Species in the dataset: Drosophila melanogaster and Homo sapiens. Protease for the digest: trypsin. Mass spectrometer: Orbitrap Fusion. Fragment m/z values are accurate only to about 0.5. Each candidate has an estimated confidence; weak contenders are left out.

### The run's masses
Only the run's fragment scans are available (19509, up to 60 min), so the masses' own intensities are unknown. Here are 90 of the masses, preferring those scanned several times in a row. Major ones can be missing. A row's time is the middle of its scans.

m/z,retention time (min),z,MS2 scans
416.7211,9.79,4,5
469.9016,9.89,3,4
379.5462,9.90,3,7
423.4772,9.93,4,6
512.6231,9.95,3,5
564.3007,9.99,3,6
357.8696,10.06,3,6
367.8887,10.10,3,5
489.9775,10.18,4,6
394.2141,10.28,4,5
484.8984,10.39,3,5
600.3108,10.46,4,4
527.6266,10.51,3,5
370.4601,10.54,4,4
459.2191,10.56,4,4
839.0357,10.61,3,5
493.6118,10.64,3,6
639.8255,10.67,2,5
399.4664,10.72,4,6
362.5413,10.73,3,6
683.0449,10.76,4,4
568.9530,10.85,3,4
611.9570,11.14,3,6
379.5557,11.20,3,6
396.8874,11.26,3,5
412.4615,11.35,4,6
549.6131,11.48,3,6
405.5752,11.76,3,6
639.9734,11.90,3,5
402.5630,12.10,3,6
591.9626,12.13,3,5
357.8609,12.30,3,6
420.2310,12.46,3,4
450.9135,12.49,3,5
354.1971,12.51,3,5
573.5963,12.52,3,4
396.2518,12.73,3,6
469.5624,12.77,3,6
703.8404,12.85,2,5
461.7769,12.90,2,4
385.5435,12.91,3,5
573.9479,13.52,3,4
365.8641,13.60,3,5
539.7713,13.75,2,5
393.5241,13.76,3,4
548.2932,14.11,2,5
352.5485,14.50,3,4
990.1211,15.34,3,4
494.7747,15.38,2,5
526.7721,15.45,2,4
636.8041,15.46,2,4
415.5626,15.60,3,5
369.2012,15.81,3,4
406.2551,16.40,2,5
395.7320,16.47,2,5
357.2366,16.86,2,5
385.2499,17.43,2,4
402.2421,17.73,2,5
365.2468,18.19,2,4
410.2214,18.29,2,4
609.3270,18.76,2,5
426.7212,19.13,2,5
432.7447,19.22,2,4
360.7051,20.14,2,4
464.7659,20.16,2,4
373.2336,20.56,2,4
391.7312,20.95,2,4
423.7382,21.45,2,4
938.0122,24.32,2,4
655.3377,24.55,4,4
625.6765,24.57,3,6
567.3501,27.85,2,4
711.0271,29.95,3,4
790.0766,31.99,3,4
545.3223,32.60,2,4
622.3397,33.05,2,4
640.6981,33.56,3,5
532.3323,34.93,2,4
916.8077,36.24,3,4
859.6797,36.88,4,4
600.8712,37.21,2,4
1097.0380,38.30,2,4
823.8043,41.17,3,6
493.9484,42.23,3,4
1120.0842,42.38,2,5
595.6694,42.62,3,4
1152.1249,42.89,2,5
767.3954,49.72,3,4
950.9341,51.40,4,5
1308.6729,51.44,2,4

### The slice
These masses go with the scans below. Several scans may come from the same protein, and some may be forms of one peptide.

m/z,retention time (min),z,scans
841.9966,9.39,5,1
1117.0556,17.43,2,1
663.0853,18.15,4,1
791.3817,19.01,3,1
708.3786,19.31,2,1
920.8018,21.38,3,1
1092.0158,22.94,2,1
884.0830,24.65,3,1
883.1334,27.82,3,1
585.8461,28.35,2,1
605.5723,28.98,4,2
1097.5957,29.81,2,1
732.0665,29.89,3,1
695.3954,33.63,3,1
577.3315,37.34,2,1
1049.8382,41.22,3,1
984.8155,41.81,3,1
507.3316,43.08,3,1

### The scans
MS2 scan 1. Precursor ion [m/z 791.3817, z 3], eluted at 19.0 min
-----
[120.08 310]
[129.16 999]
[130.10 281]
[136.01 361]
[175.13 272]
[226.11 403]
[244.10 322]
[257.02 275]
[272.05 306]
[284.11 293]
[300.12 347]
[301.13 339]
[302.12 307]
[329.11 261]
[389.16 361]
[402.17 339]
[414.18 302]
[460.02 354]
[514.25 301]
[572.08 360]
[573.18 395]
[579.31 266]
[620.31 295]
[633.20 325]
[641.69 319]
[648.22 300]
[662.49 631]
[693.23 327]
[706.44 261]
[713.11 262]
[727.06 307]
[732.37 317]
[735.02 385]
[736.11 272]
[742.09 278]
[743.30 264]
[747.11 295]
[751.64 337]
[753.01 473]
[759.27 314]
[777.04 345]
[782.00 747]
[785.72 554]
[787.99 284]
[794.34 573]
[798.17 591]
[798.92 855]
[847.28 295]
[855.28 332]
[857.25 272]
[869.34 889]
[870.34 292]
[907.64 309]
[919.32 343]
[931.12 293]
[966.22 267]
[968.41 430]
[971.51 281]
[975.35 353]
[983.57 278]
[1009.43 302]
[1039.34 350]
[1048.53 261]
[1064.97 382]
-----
Explained peaks: 175.13 = y1+ +R | 402.17 = y4+ +GLG | 572.08 = y6+ +VA | 732.37 = y7+ +C[Carbamidomethyl] | 869.34 = y8+ +H | 968.41 = y9+ +V | 1039.34 = y10+ +A | 798.17 = y15++ | 855.28 = y16++ +N | 919.32 = y17++ +Q | 983.57 = y18++ +Q | 1064.97 = y19++ +Y | 244.10 = b2+ +DK | 777.04 = b6+ | 857.25 = b7-NH3+ | 136.01 = imm. Y | 870.34 = y8+ 13C
Best candidate: DKYQQNPEAC[Carbamidomethyl]VAVHC[Carbamidomethyl]VAGLGR, 0.99

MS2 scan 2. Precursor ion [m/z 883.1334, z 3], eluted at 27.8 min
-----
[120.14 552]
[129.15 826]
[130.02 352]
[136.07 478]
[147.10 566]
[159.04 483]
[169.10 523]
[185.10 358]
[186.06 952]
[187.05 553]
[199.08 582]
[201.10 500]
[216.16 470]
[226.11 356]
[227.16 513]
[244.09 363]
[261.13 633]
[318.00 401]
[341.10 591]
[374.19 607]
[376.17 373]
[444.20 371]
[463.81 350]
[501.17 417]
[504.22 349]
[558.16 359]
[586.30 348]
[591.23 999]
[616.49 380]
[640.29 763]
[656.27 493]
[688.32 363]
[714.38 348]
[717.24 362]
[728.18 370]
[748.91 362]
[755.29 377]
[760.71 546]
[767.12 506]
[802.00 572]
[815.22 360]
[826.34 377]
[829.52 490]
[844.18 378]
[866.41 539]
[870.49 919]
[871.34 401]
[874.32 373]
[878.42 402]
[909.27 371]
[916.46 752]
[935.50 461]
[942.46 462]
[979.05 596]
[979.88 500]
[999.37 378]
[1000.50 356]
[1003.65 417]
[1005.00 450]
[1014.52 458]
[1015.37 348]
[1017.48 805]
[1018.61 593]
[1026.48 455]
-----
Explained peaks: 147.10 = y1+ +K | 261.13 = y2+ +N | 374.19 = y3+ +I | 586.30 = y5+ +IV | 916.46 = y8+ +TND | 1017.48 = y9+ +T | 216.16 = b2+ +SK | 591.23 = b5+ +FEV | 688.32 = b6+ +P | 866.41 = b16++ | 120.14 = imm. F | 1018.61 = y9+ 13C
Best candidate: SKFEVPVSQEDVATLTTNDIVINK, 0.99

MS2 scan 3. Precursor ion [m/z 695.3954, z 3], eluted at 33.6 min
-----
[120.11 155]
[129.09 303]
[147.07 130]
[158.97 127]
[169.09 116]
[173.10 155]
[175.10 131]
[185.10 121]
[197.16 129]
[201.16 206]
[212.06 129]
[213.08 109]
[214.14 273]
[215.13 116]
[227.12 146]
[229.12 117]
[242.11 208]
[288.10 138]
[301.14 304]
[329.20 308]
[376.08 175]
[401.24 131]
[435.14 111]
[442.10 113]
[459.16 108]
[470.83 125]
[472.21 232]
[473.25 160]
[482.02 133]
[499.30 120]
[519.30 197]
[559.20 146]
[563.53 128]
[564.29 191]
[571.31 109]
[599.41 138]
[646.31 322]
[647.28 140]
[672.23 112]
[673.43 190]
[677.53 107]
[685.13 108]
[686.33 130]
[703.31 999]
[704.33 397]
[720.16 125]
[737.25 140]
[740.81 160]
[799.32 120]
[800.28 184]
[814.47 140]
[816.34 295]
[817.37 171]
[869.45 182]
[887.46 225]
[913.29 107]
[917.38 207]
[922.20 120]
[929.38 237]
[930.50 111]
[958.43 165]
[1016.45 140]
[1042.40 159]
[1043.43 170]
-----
Explained peaks: 175.10 = y1+ +R | 288.10 = y2+ +I | 401.24 = y3+ +I | 201.16 = y3++ | 646.31 = y6+ +GST | 703.31 = y7+ +G | 816.34 = y8+ +L | 887.46 = y9+ +A | 958.43 = y10+ +A | 673.43 = y15++ | 173.10 = b2+ +AT | 329.20 = b4+ +GV | 599.41 = b14++ | 571.31 = y5-H2O+ | 686.33 = y7-NH3+ | 212.06 = b3-H2O+ | 301.14 = a4+ | 647.28 = y6+ 13C | 704.33 = y7+ 13C | 817.37 = y8+ 13C
Best candidate: ATGVPLSIASSAAAALGGSTIIR, 0.99

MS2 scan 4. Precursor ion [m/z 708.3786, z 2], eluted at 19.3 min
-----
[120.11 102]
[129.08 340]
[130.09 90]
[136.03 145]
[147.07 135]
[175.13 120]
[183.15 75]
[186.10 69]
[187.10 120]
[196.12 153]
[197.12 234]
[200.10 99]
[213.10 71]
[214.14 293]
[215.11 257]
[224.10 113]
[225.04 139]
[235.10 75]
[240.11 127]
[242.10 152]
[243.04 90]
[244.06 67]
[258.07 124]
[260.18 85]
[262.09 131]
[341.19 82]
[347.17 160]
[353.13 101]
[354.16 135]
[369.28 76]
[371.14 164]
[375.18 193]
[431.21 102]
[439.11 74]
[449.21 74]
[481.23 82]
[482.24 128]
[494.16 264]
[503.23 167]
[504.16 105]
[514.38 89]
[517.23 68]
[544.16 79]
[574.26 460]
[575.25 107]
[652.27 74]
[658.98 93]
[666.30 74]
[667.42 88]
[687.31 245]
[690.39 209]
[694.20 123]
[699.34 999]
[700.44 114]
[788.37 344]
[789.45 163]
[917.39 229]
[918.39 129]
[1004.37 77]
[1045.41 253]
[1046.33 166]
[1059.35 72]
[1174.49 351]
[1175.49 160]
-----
Explained peaks: 175.13 = y1+ +R | 262.09 = y2+ +S | 375.18 = y3+ +I | 503.23 = y4+ +Q | 574.26 = y5+ +A | 687.31 = y6+ +I | 788.37 = y7+ +T | 917.39 = y8+ +E | 1045.41 = y9+ +Q | 1174.49 = y10+ +E | 242.10 = b2+ +QL | 371.14 = b3+ +E | 224.10 = b2-H2O+ | 225.04 = b2-NH3+ | 353.13 = b3-H2O+ | 354.16 = b3-NH3+ | 481.23 = b4-H2O+ | 482.24 = b4-NH3+ | 214.14 = a2+ | 699.34 = precursor-H2O++ | 575.25 = y5+ 13C | 789.45 = y7+ 13C | 918.39 = y8+ 13C | 1046.33 = y9+ 13C | 1175.49 = y10+ 13C
Best candidate: QLEQETIAQISR, 0.99

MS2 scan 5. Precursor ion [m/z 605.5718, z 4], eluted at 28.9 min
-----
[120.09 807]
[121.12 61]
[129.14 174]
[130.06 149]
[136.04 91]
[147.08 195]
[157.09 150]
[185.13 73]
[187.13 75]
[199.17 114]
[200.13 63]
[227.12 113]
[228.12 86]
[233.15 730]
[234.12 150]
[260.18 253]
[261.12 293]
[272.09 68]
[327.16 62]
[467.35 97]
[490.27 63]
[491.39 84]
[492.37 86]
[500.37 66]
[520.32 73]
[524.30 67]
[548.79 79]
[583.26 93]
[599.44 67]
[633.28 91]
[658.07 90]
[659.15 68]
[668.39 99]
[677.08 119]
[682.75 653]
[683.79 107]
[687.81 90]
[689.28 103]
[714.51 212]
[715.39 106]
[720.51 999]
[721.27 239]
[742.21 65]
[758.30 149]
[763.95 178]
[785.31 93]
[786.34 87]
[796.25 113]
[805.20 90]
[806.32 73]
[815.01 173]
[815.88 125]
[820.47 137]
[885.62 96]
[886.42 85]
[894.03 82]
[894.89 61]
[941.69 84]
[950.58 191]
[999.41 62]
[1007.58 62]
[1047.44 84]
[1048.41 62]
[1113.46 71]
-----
Explained peaks: 147.08 = y1+ +K | 260.18 = y2+ +L | 520.32 = y4+ +ME | 633.28 = y5+ +I | 796.25 = y6+ +Y | 467.35 = y7++ +H | 1047.44 = y8+ +N | 524.30 = y8++ | 687.81 = y11++ +ITI | 682.75 = y17+++ | 720.51 = y18+++ +I | 261.12 = b2+ +FL | 894.03 = b15++ | 950.58 = b16++ +I | 129.14 = y1-H2O+ | 941.69 = b16-H2O++ | 233.15 = a2+ | 120.09 = imm. F | 136.04 = imm. Y | 1048.41 = y8+ 13C
Best candidate: FLITDRPSDITINHYIMELK, 0.99

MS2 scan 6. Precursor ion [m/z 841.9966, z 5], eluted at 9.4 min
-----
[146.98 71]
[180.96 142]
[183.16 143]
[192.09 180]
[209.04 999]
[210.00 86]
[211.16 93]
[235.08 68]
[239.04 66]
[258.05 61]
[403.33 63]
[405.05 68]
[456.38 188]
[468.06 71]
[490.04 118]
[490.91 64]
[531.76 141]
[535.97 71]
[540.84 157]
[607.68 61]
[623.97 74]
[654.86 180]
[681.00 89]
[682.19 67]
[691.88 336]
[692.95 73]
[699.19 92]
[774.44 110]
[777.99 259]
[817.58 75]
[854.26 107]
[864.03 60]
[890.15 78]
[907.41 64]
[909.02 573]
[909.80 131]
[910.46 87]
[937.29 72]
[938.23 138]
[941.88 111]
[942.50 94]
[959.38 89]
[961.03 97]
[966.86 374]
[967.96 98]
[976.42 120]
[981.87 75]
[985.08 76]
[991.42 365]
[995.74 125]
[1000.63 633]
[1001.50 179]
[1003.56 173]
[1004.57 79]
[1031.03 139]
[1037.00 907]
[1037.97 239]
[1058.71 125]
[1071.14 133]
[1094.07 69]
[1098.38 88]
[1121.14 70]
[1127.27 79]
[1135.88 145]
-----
Explained peaks: 146.98 = y1+ +K | 403.33 = y3+ +QQ | 691.88 = y11++ | 909.02 = y24+++ | 966.86 = y26+++ +SS | 1037.00 = y28+++ +PI | 209.04 = b2+ +AH | 910.46 = b9+ | 1098.38 = b11+ +ST | 654.86 = b13++ +PI | 258.05 = y2-NH3+ | 180.96 = a2+ | 1135.88 = y19++ or b23-H2O++
Best candidate: AHPHTHGATSTPISSPGNDAHQSPTAEHPNQQQQQQQQK, 0.90

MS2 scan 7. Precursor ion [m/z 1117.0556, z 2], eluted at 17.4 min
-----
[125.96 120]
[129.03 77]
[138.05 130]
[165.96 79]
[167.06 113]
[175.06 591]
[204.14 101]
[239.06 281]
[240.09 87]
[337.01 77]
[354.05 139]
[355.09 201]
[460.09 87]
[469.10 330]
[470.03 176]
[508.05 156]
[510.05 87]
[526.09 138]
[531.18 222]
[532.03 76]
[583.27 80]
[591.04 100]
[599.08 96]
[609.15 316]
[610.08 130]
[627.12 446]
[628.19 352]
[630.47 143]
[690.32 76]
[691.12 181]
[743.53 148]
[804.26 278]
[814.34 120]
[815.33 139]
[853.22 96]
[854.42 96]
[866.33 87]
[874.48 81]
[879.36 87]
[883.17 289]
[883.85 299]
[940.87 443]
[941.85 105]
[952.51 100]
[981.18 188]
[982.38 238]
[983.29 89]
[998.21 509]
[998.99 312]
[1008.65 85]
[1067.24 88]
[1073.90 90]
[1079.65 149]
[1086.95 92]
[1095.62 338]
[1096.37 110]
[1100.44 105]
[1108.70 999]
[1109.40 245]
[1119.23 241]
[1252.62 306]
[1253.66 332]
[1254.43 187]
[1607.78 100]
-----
Explained peaks: 175.06 = y1+ +R | 460.09 = y4+ +GID | 531.18 = y5+ +A | 630.47 = y6+ +V | 743.53 = y7+ +L | 814.34 = y8+ +A | 1008.65 = y10+ +GH | 1252.62 = y12+ +PF | 691.12 = y13++ +K | 883.17 = y17++ | 940.87 = y18++ +D | 998.21 = y19++ +D | 239.06 = b2+ +TH | 354.05 = b3+ +D | 469.10 = b4+ +D | 526.09 = b5+ +G | 627.12 = b6+ +T | 853.22 = b8+ +PE | 337.01 = b3-NH3+ | 508.05 = b5-H2O+ | 609.15 = b6-H2O+ | 532.03 = y5+ 13C | 610.08 = b6-H2O+ 13C
Best candidate: THDDGTPEKPFGHALVAGIDR, 0.99

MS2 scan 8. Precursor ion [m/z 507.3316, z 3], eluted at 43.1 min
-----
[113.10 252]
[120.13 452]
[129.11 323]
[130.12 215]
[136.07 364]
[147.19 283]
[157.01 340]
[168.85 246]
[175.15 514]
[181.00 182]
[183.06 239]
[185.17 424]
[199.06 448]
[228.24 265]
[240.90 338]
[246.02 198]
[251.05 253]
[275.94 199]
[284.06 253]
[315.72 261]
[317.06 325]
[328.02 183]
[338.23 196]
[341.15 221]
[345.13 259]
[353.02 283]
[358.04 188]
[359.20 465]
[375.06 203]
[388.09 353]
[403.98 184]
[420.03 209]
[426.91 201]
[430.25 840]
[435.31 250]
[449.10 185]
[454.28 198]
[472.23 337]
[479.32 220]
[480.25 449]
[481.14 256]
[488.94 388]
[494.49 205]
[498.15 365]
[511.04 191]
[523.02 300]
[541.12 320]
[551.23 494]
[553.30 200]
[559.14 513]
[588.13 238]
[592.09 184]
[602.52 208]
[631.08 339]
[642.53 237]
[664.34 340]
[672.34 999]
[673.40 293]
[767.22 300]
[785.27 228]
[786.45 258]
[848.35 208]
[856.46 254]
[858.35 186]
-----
Explained peaks: 317.06 = y3+ +GLK | 430.25 = y4+ +L | 559.14 = y5+ +E | 672.34 = y6+ +I | 856.46 = y8+ +AL | 480.25 = b5+ | 551.23 = b6+ +A | 664.34 = b7+ +L | 602.52 = b12++ | 631.08 = b13++ +G | 129.11 = y1-H2O+ | 359.20 = b8-H2O++ | 472.23 = b10-H2O++ | 673.40 = y6+ 13C
Best candidate: APVLVALALIELGLK, 0.99

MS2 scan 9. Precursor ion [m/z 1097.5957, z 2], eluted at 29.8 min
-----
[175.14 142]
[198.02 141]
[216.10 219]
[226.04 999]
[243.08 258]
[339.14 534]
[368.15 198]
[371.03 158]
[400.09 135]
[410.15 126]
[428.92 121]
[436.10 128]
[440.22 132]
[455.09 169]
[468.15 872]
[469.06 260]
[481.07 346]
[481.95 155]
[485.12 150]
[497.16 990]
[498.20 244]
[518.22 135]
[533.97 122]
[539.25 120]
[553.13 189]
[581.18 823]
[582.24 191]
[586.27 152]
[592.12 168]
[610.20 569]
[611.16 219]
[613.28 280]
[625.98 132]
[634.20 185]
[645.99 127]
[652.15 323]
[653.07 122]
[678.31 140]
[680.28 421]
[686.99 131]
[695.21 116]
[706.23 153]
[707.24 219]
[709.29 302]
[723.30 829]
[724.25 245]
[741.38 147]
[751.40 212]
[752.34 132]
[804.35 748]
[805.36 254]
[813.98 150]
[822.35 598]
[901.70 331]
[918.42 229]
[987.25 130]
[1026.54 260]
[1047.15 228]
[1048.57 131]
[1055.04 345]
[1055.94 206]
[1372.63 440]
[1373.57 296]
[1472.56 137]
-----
Explained peaks: 175.14 = y1+ +R | 400.09 = y3+ +PQ | 497.16 = y4+ +P | 707.24 = y6+ +PL | 804.35 = y7+ +P | 918.42 = y8+ +N | 1372.63 = y12+ | 686.99 = y12++ | 1026.54 = y18++ | 368.15 = b4+ | 481.07 = b5+ +L | 723.30 = b7+ +EI | 822.35 = b8+ +V | 592.12 = b6-H2O+ | 706.23 = b7-NH3+ | 695.21 = a7+ | 610.20 = b6+ or y5+ | 498.20 = y4+ 13C | 724.25 = b7+ 13C
Best candidate: AAPQLEIVPLDENPPLPPQR, 0.99

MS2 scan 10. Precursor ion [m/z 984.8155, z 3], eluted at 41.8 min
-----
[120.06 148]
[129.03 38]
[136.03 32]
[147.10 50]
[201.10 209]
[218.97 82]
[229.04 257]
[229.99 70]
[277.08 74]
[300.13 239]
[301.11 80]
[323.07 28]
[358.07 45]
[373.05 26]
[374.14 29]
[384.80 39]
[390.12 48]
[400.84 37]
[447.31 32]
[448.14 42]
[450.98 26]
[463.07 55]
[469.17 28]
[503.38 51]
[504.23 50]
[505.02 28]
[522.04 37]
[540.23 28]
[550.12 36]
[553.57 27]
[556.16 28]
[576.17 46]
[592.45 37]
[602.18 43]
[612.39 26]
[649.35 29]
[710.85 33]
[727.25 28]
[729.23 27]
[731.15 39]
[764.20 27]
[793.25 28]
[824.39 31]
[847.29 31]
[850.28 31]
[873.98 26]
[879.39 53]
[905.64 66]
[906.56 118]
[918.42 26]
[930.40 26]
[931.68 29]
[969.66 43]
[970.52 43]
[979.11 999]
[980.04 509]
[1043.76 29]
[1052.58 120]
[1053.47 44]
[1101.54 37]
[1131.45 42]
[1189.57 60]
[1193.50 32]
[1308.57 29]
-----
Explained peaks: 147.10 = y1+ +K | 390.12 = y3+ +KD | 503.38 = y4+ +L | 602.18 = y5+ +V | 1193.50 = y9+ | 1308.57 = y10+ +D | 930.40 = y15++ | 1052.58 = y17++ +FP | 1131.45 = y19++ +GT | 229.04 = b2+ +DL | 300.13 = b3+ +A | 447.31 = b4+ +F | 576.17 = b5+ +E | 129.03 = y1-H2O+ | 201.10 = a2+ | 120.06 = imm. F
Best candidate: DLAFEDGTFPPQQVVDEWFEVLKDK, 0.99

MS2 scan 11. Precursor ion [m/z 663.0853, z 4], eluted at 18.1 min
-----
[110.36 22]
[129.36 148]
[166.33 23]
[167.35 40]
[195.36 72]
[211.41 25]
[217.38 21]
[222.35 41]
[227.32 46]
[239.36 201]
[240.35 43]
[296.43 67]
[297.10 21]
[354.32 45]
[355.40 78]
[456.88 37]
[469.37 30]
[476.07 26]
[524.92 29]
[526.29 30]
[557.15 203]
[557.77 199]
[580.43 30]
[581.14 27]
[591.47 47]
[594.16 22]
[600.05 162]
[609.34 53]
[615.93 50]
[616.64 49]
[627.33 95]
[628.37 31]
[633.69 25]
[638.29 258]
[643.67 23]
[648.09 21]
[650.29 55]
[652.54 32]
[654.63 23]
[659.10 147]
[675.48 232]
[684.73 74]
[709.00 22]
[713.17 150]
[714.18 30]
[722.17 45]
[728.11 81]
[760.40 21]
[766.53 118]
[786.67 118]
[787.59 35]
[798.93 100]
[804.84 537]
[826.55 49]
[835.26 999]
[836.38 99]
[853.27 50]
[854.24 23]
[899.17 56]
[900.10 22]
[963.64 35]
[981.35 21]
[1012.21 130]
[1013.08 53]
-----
Relative to scan 7, the neutral mass is about 416.22 Da heavier. Recurring here: that scan's b2+, b5+, b6+ and b8+. Shifted by that mass, divided by the ion's charge: that scan's y1+ to 591.47 (y4+ here), y13++ to 899.17 (y16++ here).
Explained peaks: 591.47 = y4+ | 713.17 = y13++ | 786.67 = y14++ +F | 835.26 = y15++ +P | 557.15 = y15+++ | 899.17 = y16++ +K | 600.05 = y16+++ | 1012.21 = y18++ +PE | 728.11 = y20+++ +GT | 804.84 = y22+++ +DD | 239.36 = b2+ +TH | 526.29 = b5+ +DDG | 627.33 = b6+ +T | 853.27 = b8+ +PE | 981.35 = b9+ +K | 675.48 = y12-H2O++ or y18+++ | 628.37 = b6+ 13C | 854.24 = b8+ 13C
Best candidate: THDDGTPEKPFGHALVAGIDRYPR, 0.99

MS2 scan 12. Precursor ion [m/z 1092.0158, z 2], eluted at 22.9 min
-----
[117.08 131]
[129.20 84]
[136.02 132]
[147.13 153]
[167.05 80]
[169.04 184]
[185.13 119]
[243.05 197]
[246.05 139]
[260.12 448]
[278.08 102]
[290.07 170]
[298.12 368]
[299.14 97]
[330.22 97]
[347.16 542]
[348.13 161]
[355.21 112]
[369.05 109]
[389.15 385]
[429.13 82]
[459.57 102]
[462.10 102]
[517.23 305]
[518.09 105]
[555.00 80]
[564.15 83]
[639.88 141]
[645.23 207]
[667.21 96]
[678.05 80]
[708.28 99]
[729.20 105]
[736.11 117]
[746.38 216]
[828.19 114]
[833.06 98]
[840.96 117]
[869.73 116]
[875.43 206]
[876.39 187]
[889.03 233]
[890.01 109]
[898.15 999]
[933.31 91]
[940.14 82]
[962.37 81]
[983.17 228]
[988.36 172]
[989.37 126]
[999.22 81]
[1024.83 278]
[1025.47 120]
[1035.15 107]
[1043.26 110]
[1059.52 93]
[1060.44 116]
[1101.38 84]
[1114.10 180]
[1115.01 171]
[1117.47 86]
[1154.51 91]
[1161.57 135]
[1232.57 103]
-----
Explained peaks: 147.13 = y1+ +K | 246.05 = y2+ +V | 347.16 = y3+ +T | 517.23 = y5+ +GI | 645.23 = y6+ +Q | 746.38 = y7+ +T | 875.43 = y8+ +E | 988.36 = y9+ +L | 1117.47 = y10+ +E | 1232.57 = y11+ +D | 898.15 = y16++ | 962.37 = y17++ +E | 260.12 = b2+ +VC[Carbamidomethyl] | 389.15 = b3+ +E | 736.11 = b6+ +PSY | 330.22 = y3-NH3+ | 933.31 = b8-H2O+ | 708.28 = a6+ | 136.02 = imm. Y | 518.09 = y5+ 13C | 989.37 = y9+ 13C
Best candidate: VC[Carbamidomethyl]EPSYNTDELETQGITVK, 0.99

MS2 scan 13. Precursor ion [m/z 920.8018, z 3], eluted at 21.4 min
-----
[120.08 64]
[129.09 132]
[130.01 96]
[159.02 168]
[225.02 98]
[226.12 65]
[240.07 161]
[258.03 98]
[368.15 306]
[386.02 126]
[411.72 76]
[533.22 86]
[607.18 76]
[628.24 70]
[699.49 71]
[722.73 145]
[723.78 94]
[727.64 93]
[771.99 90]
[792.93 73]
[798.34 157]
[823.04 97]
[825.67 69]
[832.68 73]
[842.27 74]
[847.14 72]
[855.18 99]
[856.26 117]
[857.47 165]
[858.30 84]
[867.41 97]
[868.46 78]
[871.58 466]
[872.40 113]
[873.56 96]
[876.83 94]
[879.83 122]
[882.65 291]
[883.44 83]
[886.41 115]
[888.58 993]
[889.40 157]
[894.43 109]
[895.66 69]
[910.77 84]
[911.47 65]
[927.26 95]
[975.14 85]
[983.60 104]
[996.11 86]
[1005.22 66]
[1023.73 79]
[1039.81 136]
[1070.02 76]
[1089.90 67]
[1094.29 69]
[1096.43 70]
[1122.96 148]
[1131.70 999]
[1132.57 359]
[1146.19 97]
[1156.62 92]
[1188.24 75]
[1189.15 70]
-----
Explained peaks: 533.22 = y5+ | 856.26 = y8+ +PIL | 699.49 = y13++ | 996.11 = y19++ | 1039.81 = y20++ +S | 1131.70 = y22++ +PS | 1188.24 = y23++ +L | 258.03 = b2+ +EQ | 386.02 = b3+ +Q | 857.47 = b8+ | 888.58 = b17++ | 628.24 = y6-H2O+ | 240.07 = b2-H2O+ | 368.15 = b3-H2O+ | 823.04 = b16-H2O++ | 879.83 = b17-H2O++ | 120.08 = imm. F
Best candidate: EQQLPSSSTSGNFGNQNKPILSGITR, 0.90

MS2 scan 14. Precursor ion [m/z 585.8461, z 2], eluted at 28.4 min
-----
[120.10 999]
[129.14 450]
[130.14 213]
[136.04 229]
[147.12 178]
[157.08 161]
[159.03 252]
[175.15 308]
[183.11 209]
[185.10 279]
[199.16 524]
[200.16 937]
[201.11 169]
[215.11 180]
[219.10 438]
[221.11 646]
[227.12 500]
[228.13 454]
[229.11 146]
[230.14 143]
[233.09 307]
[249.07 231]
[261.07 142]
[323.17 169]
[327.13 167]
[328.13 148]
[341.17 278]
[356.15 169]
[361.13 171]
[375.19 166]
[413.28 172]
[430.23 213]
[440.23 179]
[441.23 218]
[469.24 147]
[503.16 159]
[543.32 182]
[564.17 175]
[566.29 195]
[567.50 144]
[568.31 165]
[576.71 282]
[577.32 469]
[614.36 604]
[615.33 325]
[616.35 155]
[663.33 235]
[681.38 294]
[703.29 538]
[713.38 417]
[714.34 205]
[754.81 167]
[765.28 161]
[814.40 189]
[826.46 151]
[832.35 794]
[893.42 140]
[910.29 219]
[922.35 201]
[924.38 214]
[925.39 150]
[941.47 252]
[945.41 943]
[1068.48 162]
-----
Explained peaks: 175.15 = y1+ +R | 430.23 = y4+ +LAA | 543.32 = y5+ +L | 614.36 = y6+ +A | 713.38 = y7+ +V | 826.46 = y8+ +L | 941.47 = y9+ +D | 157.08 = y1-H2O+ | 413.28 = y4-NH3+ | 327.13 = b3-H2O+ | 440.23 = b4-H2O+ | 441.23 = b4-NH3+ | 576.71 = precursor-H2O++ | 615.33 = y6+ 13C | 714.34 = y7+ 13C
Best candidate: QTDLVALLAAR, 0.99

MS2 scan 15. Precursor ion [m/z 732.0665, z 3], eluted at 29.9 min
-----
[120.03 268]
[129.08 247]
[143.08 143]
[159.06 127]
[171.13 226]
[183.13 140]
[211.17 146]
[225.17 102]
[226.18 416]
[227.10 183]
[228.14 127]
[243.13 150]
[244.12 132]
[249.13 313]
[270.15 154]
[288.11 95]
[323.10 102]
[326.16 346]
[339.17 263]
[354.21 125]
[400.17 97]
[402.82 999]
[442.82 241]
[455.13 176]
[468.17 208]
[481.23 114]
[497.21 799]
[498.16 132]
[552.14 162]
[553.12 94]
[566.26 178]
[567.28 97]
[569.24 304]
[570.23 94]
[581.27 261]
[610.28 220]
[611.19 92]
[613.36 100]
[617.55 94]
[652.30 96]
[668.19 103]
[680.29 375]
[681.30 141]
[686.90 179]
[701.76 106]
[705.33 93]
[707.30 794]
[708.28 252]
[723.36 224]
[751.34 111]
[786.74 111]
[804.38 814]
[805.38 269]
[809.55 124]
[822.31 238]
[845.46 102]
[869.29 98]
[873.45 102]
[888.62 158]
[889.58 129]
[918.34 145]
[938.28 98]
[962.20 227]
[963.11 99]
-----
The same neutral mass as scan 9, at another charge and at about the same time. Shared peaks include that scan's b5+, b7+, b8+, y3+, y4+, y6+, y7+ and y8+.
Explained peaks: 400.17 = y3+ +PQR | 497.21 = y4+ +P | 249.13 = y4++ | 707.30 = y6+ +PL | 354.21 = y6++ | 804.38 = y7+ +P | 402.82 = y7++ | 918.34 = y8+ +N | 143.08 = b2+ +AA | 481.23 = b5+ +PQL | 723.36 = b7+ +EI | 822.31 = b8+ +V | 705.33 = b7-H2O+ | 610.28 = y5+ or b6+ | 686.90 = y12++ or b13-H2O++ | 498.16 = y4+ 13C | 708.28 = y6+ 13C
Best candidate: AAPQLEIVPLDENPPLPPQR, 0.99

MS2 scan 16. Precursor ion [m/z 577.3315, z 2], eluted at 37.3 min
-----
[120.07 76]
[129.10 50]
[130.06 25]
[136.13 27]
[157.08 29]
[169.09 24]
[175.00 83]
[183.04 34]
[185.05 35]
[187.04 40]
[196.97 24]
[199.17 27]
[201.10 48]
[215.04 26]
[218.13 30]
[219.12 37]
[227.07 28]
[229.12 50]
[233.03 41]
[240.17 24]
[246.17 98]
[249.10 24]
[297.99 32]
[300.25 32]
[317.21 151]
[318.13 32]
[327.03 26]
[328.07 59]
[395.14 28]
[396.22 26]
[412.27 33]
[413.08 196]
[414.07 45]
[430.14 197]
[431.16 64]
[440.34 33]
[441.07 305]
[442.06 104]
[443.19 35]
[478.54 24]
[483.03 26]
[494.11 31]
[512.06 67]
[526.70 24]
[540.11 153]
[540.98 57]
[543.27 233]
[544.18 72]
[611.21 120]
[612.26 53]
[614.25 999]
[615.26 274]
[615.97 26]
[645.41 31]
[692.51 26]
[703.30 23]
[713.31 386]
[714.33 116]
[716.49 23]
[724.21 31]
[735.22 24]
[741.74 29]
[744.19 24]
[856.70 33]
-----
Relative to scan 14, the neutral mass is about 17.03 Da lighter. Recurring here: that scan's y1+, y4+, y5+, y6+ and y7+.
Explained peaks: 175.00 = y1+ +R | 246.17 = y2+ +A | 317.21 = y3+ +A | 430.14 = y4+ +L | 543.27 = y5+ +L | 614.25 = y6+ +A | 713.31 = y7+ +V | 328.07 = b3+ +[Gln->pyro-Glu]-QTD | 441.07 = b4+ +L | 540.11 = b5+ +V | 611.21 = b6+ +A | 724.21 = b7+ +L | 157.08 = y1-H2O+ | 229.12 = y2-NH3+ | 185.05 = a2+ | 413.08 = a4+ | 431.16 = y4+ 13C | 442.06 = b4+ 13C | 540.98 = b5+ 13C | 544.18 = y5+ 13C | 612.26 = b6+ 13C | 615.26 = y6+ 13C | 714.33 = y7+ 13C
Best candidate: [Gln->pyro-Glu]-QTDLVALLAAR, 0.99

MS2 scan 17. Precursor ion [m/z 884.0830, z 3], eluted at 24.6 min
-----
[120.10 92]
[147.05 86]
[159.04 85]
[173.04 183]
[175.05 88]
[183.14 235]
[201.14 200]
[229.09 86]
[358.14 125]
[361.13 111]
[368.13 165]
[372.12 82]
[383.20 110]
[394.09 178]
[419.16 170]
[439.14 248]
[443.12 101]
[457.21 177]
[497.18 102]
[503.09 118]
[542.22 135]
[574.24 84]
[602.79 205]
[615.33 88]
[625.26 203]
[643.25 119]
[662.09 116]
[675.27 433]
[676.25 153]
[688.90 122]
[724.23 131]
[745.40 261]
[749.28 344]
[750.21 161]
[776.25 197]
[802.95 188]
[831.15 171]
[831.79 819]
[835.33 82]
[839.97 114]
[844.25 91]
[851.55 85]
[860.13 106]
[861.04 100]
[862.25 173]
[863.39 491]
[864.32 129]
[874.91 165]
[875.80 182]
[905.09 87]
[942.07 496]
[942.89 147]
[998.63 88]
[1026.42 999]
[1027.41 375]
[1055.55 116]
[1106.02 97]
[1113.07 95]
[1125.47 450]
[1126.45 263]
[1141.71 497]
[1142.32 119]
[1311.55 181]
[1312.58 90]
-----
Explained peaks: 175.05 = y1+ +R | 201.14 = y3++ +PE | 602.79 = y10++ | 688.90 = y12++ +GD | 745.40 = y13++ +I | 802.95 = y14++ +D | 574.24 = y15+++ +D | 942.07 = y16++ +Y | 998.63 = y17++ +I | 1055.55 = y18++ +N | 1113.07 = y19++ +D | 1141.71 = y20++ +G | 831.79 = y22+++ +PL | 159.04 = b2+ +SA | 724.23 = b14++ | 1125.47 = b21++ | 383.20 = y3-H2O+ | 851.55 = y15-H2O++
Best candidate: SAPLGDNIYDDIGDYQPSATRPER, 0.99

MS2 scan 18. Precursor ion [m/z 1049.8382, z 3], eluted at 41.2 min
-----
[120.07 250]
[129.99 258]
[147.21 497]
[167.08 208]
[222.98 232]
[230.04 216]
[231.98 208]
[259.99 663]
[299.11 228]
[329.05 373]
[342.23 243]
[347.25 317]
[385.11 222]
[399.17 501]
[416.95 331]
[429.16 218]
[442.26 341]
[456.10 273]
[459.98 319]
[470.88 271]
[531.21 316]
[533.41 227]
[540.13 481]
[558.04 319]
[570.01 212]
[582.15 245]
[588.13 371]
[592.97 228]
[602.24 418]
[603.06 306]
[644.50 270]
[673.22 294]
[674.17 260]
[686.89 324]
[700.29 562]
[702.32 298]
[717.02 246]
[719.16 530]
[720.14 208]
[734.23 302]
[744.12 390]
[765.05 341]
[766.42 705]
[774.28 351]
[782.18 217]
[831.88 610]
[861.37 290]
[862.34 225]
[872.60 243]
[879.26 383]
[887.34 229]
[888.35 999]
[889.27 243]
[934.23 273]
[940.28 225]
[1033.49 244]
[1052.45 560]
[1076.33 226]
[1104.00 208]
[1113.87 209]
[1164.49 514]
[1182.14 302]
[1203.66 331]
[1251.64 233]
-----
Explained peaks: 347.25 = y3+ +TVK | 531.21 = y5+ +AL | 602.24 = y6+ +A | 673.22 = y7+ +A | 774.28 = y8+ +T | 888.35 = y9+ +N | 1164.49 = y11+ +LY | 1251.64 = y12+ +S | 259.99 = b2+ +MQ | 588.13 = b5+ +SLQ | 719.16 = b6+ +M | 879.26 = b7+ +C[Carbamidomethyl] | 831.88 = b14++ | 129.99 = y1-NH3+ | 1033.49 = y10-H2O+ | 231.98 = a2+ | 459.98 = b4+ or y4+ | 120.07 = imm. F | 720.14 = b6+ 13C | 889.27 = y9+ 13C
Best candidate: MQSLQMC[Carbamidomethyl]PEDESIIFSSLYNTAAALTVK, 0.99

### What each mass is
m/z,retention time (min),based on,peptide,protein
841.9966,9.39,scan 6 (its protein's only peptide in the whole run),AHPHTHGATSTPISSPGNDAHQSPTAEHPNQQQQQQQQK,"Uncharacterized protein, isoform C (A8DY97) (rests on one peptide)"
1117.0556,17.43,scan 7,THDDGTPEKPFGHALVAGIDR,RpL27
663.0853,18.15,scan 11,THDDGTPEKPFGHALVAGIDRYPR,RpL27
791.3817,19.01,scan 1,DKYQQNPEAC[Carbamidomethyl]VAVHC[Carbamidomethyl]VAGLGR,PRL-1
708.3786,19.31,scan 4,QLEQETIAQISR,RecQ5-RB
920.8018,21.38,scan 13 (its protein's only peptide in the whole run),EQQLPSSSTSGNFGNQNKPILSGITR,"Uncharacterized protein, isoform D (A0A0B4KF34) (rests on one peptide)"
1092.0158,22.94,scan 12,VC[Carbamidomethyl]EPSYNTDELETQGITVK,PRL-1
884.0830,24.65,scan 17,SAPLGDNIYDDIGDYQPSATRPER,beag
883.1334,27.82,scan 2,SKFEVPVSQEDVATLTTNDIVINK,beag
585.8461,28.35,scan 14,QTDLVALLAAR,SD08037p (Q960C1)
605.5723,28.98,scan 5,FLITDRPSDITINHYIMELK,PRL-1
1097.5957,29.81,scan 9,AAPQLEIVPLDENPPLPPQR,CG11583
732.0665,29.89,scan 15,AAPQLEIVPLDENPPLPPQR,CG11583
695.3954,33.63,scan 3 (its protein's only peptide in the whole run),ATGVPLSIASSAAAALGGSTIIR,RE54443p (Q7YU56) (rests on one peptide)
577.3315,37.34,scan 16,[Gln->pyro-Glu]-QTDLVALLAAR,SD08037p (Q960C1)
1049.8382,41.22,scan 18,MQSLQMC[Carbamidomethyl]PEDESIIFSSLYNTAAALTVK,Hem
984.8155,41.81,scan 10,DLAFEDGTFPPQQVVDEWFEVLKDK,PRL-1
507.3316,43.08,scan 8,APVLVALALIELGLK,PRL-1

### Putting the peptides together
- Scans 1, 5, 8, 10 and 12: 5 peptides of PRL-1 phosphatase (PRL-1, O61722, Drosophila melanogaster). These scans cover residues 24-43 and 53-130 of its 176 residues.
- Scans 2 and 17: 2 peptides of Beag (beag, Q9VHH8, Drosophila melanogaster). These scans cover residues 280-303 and 362-385 of its 557 residues.
- Scans 7 and 11: 2 peptides of 60S ribosomal protein L27 (RpL27, Q9VBN5, Drosophila melanogaster). These scans cover residues 28-51 of its 135 residues.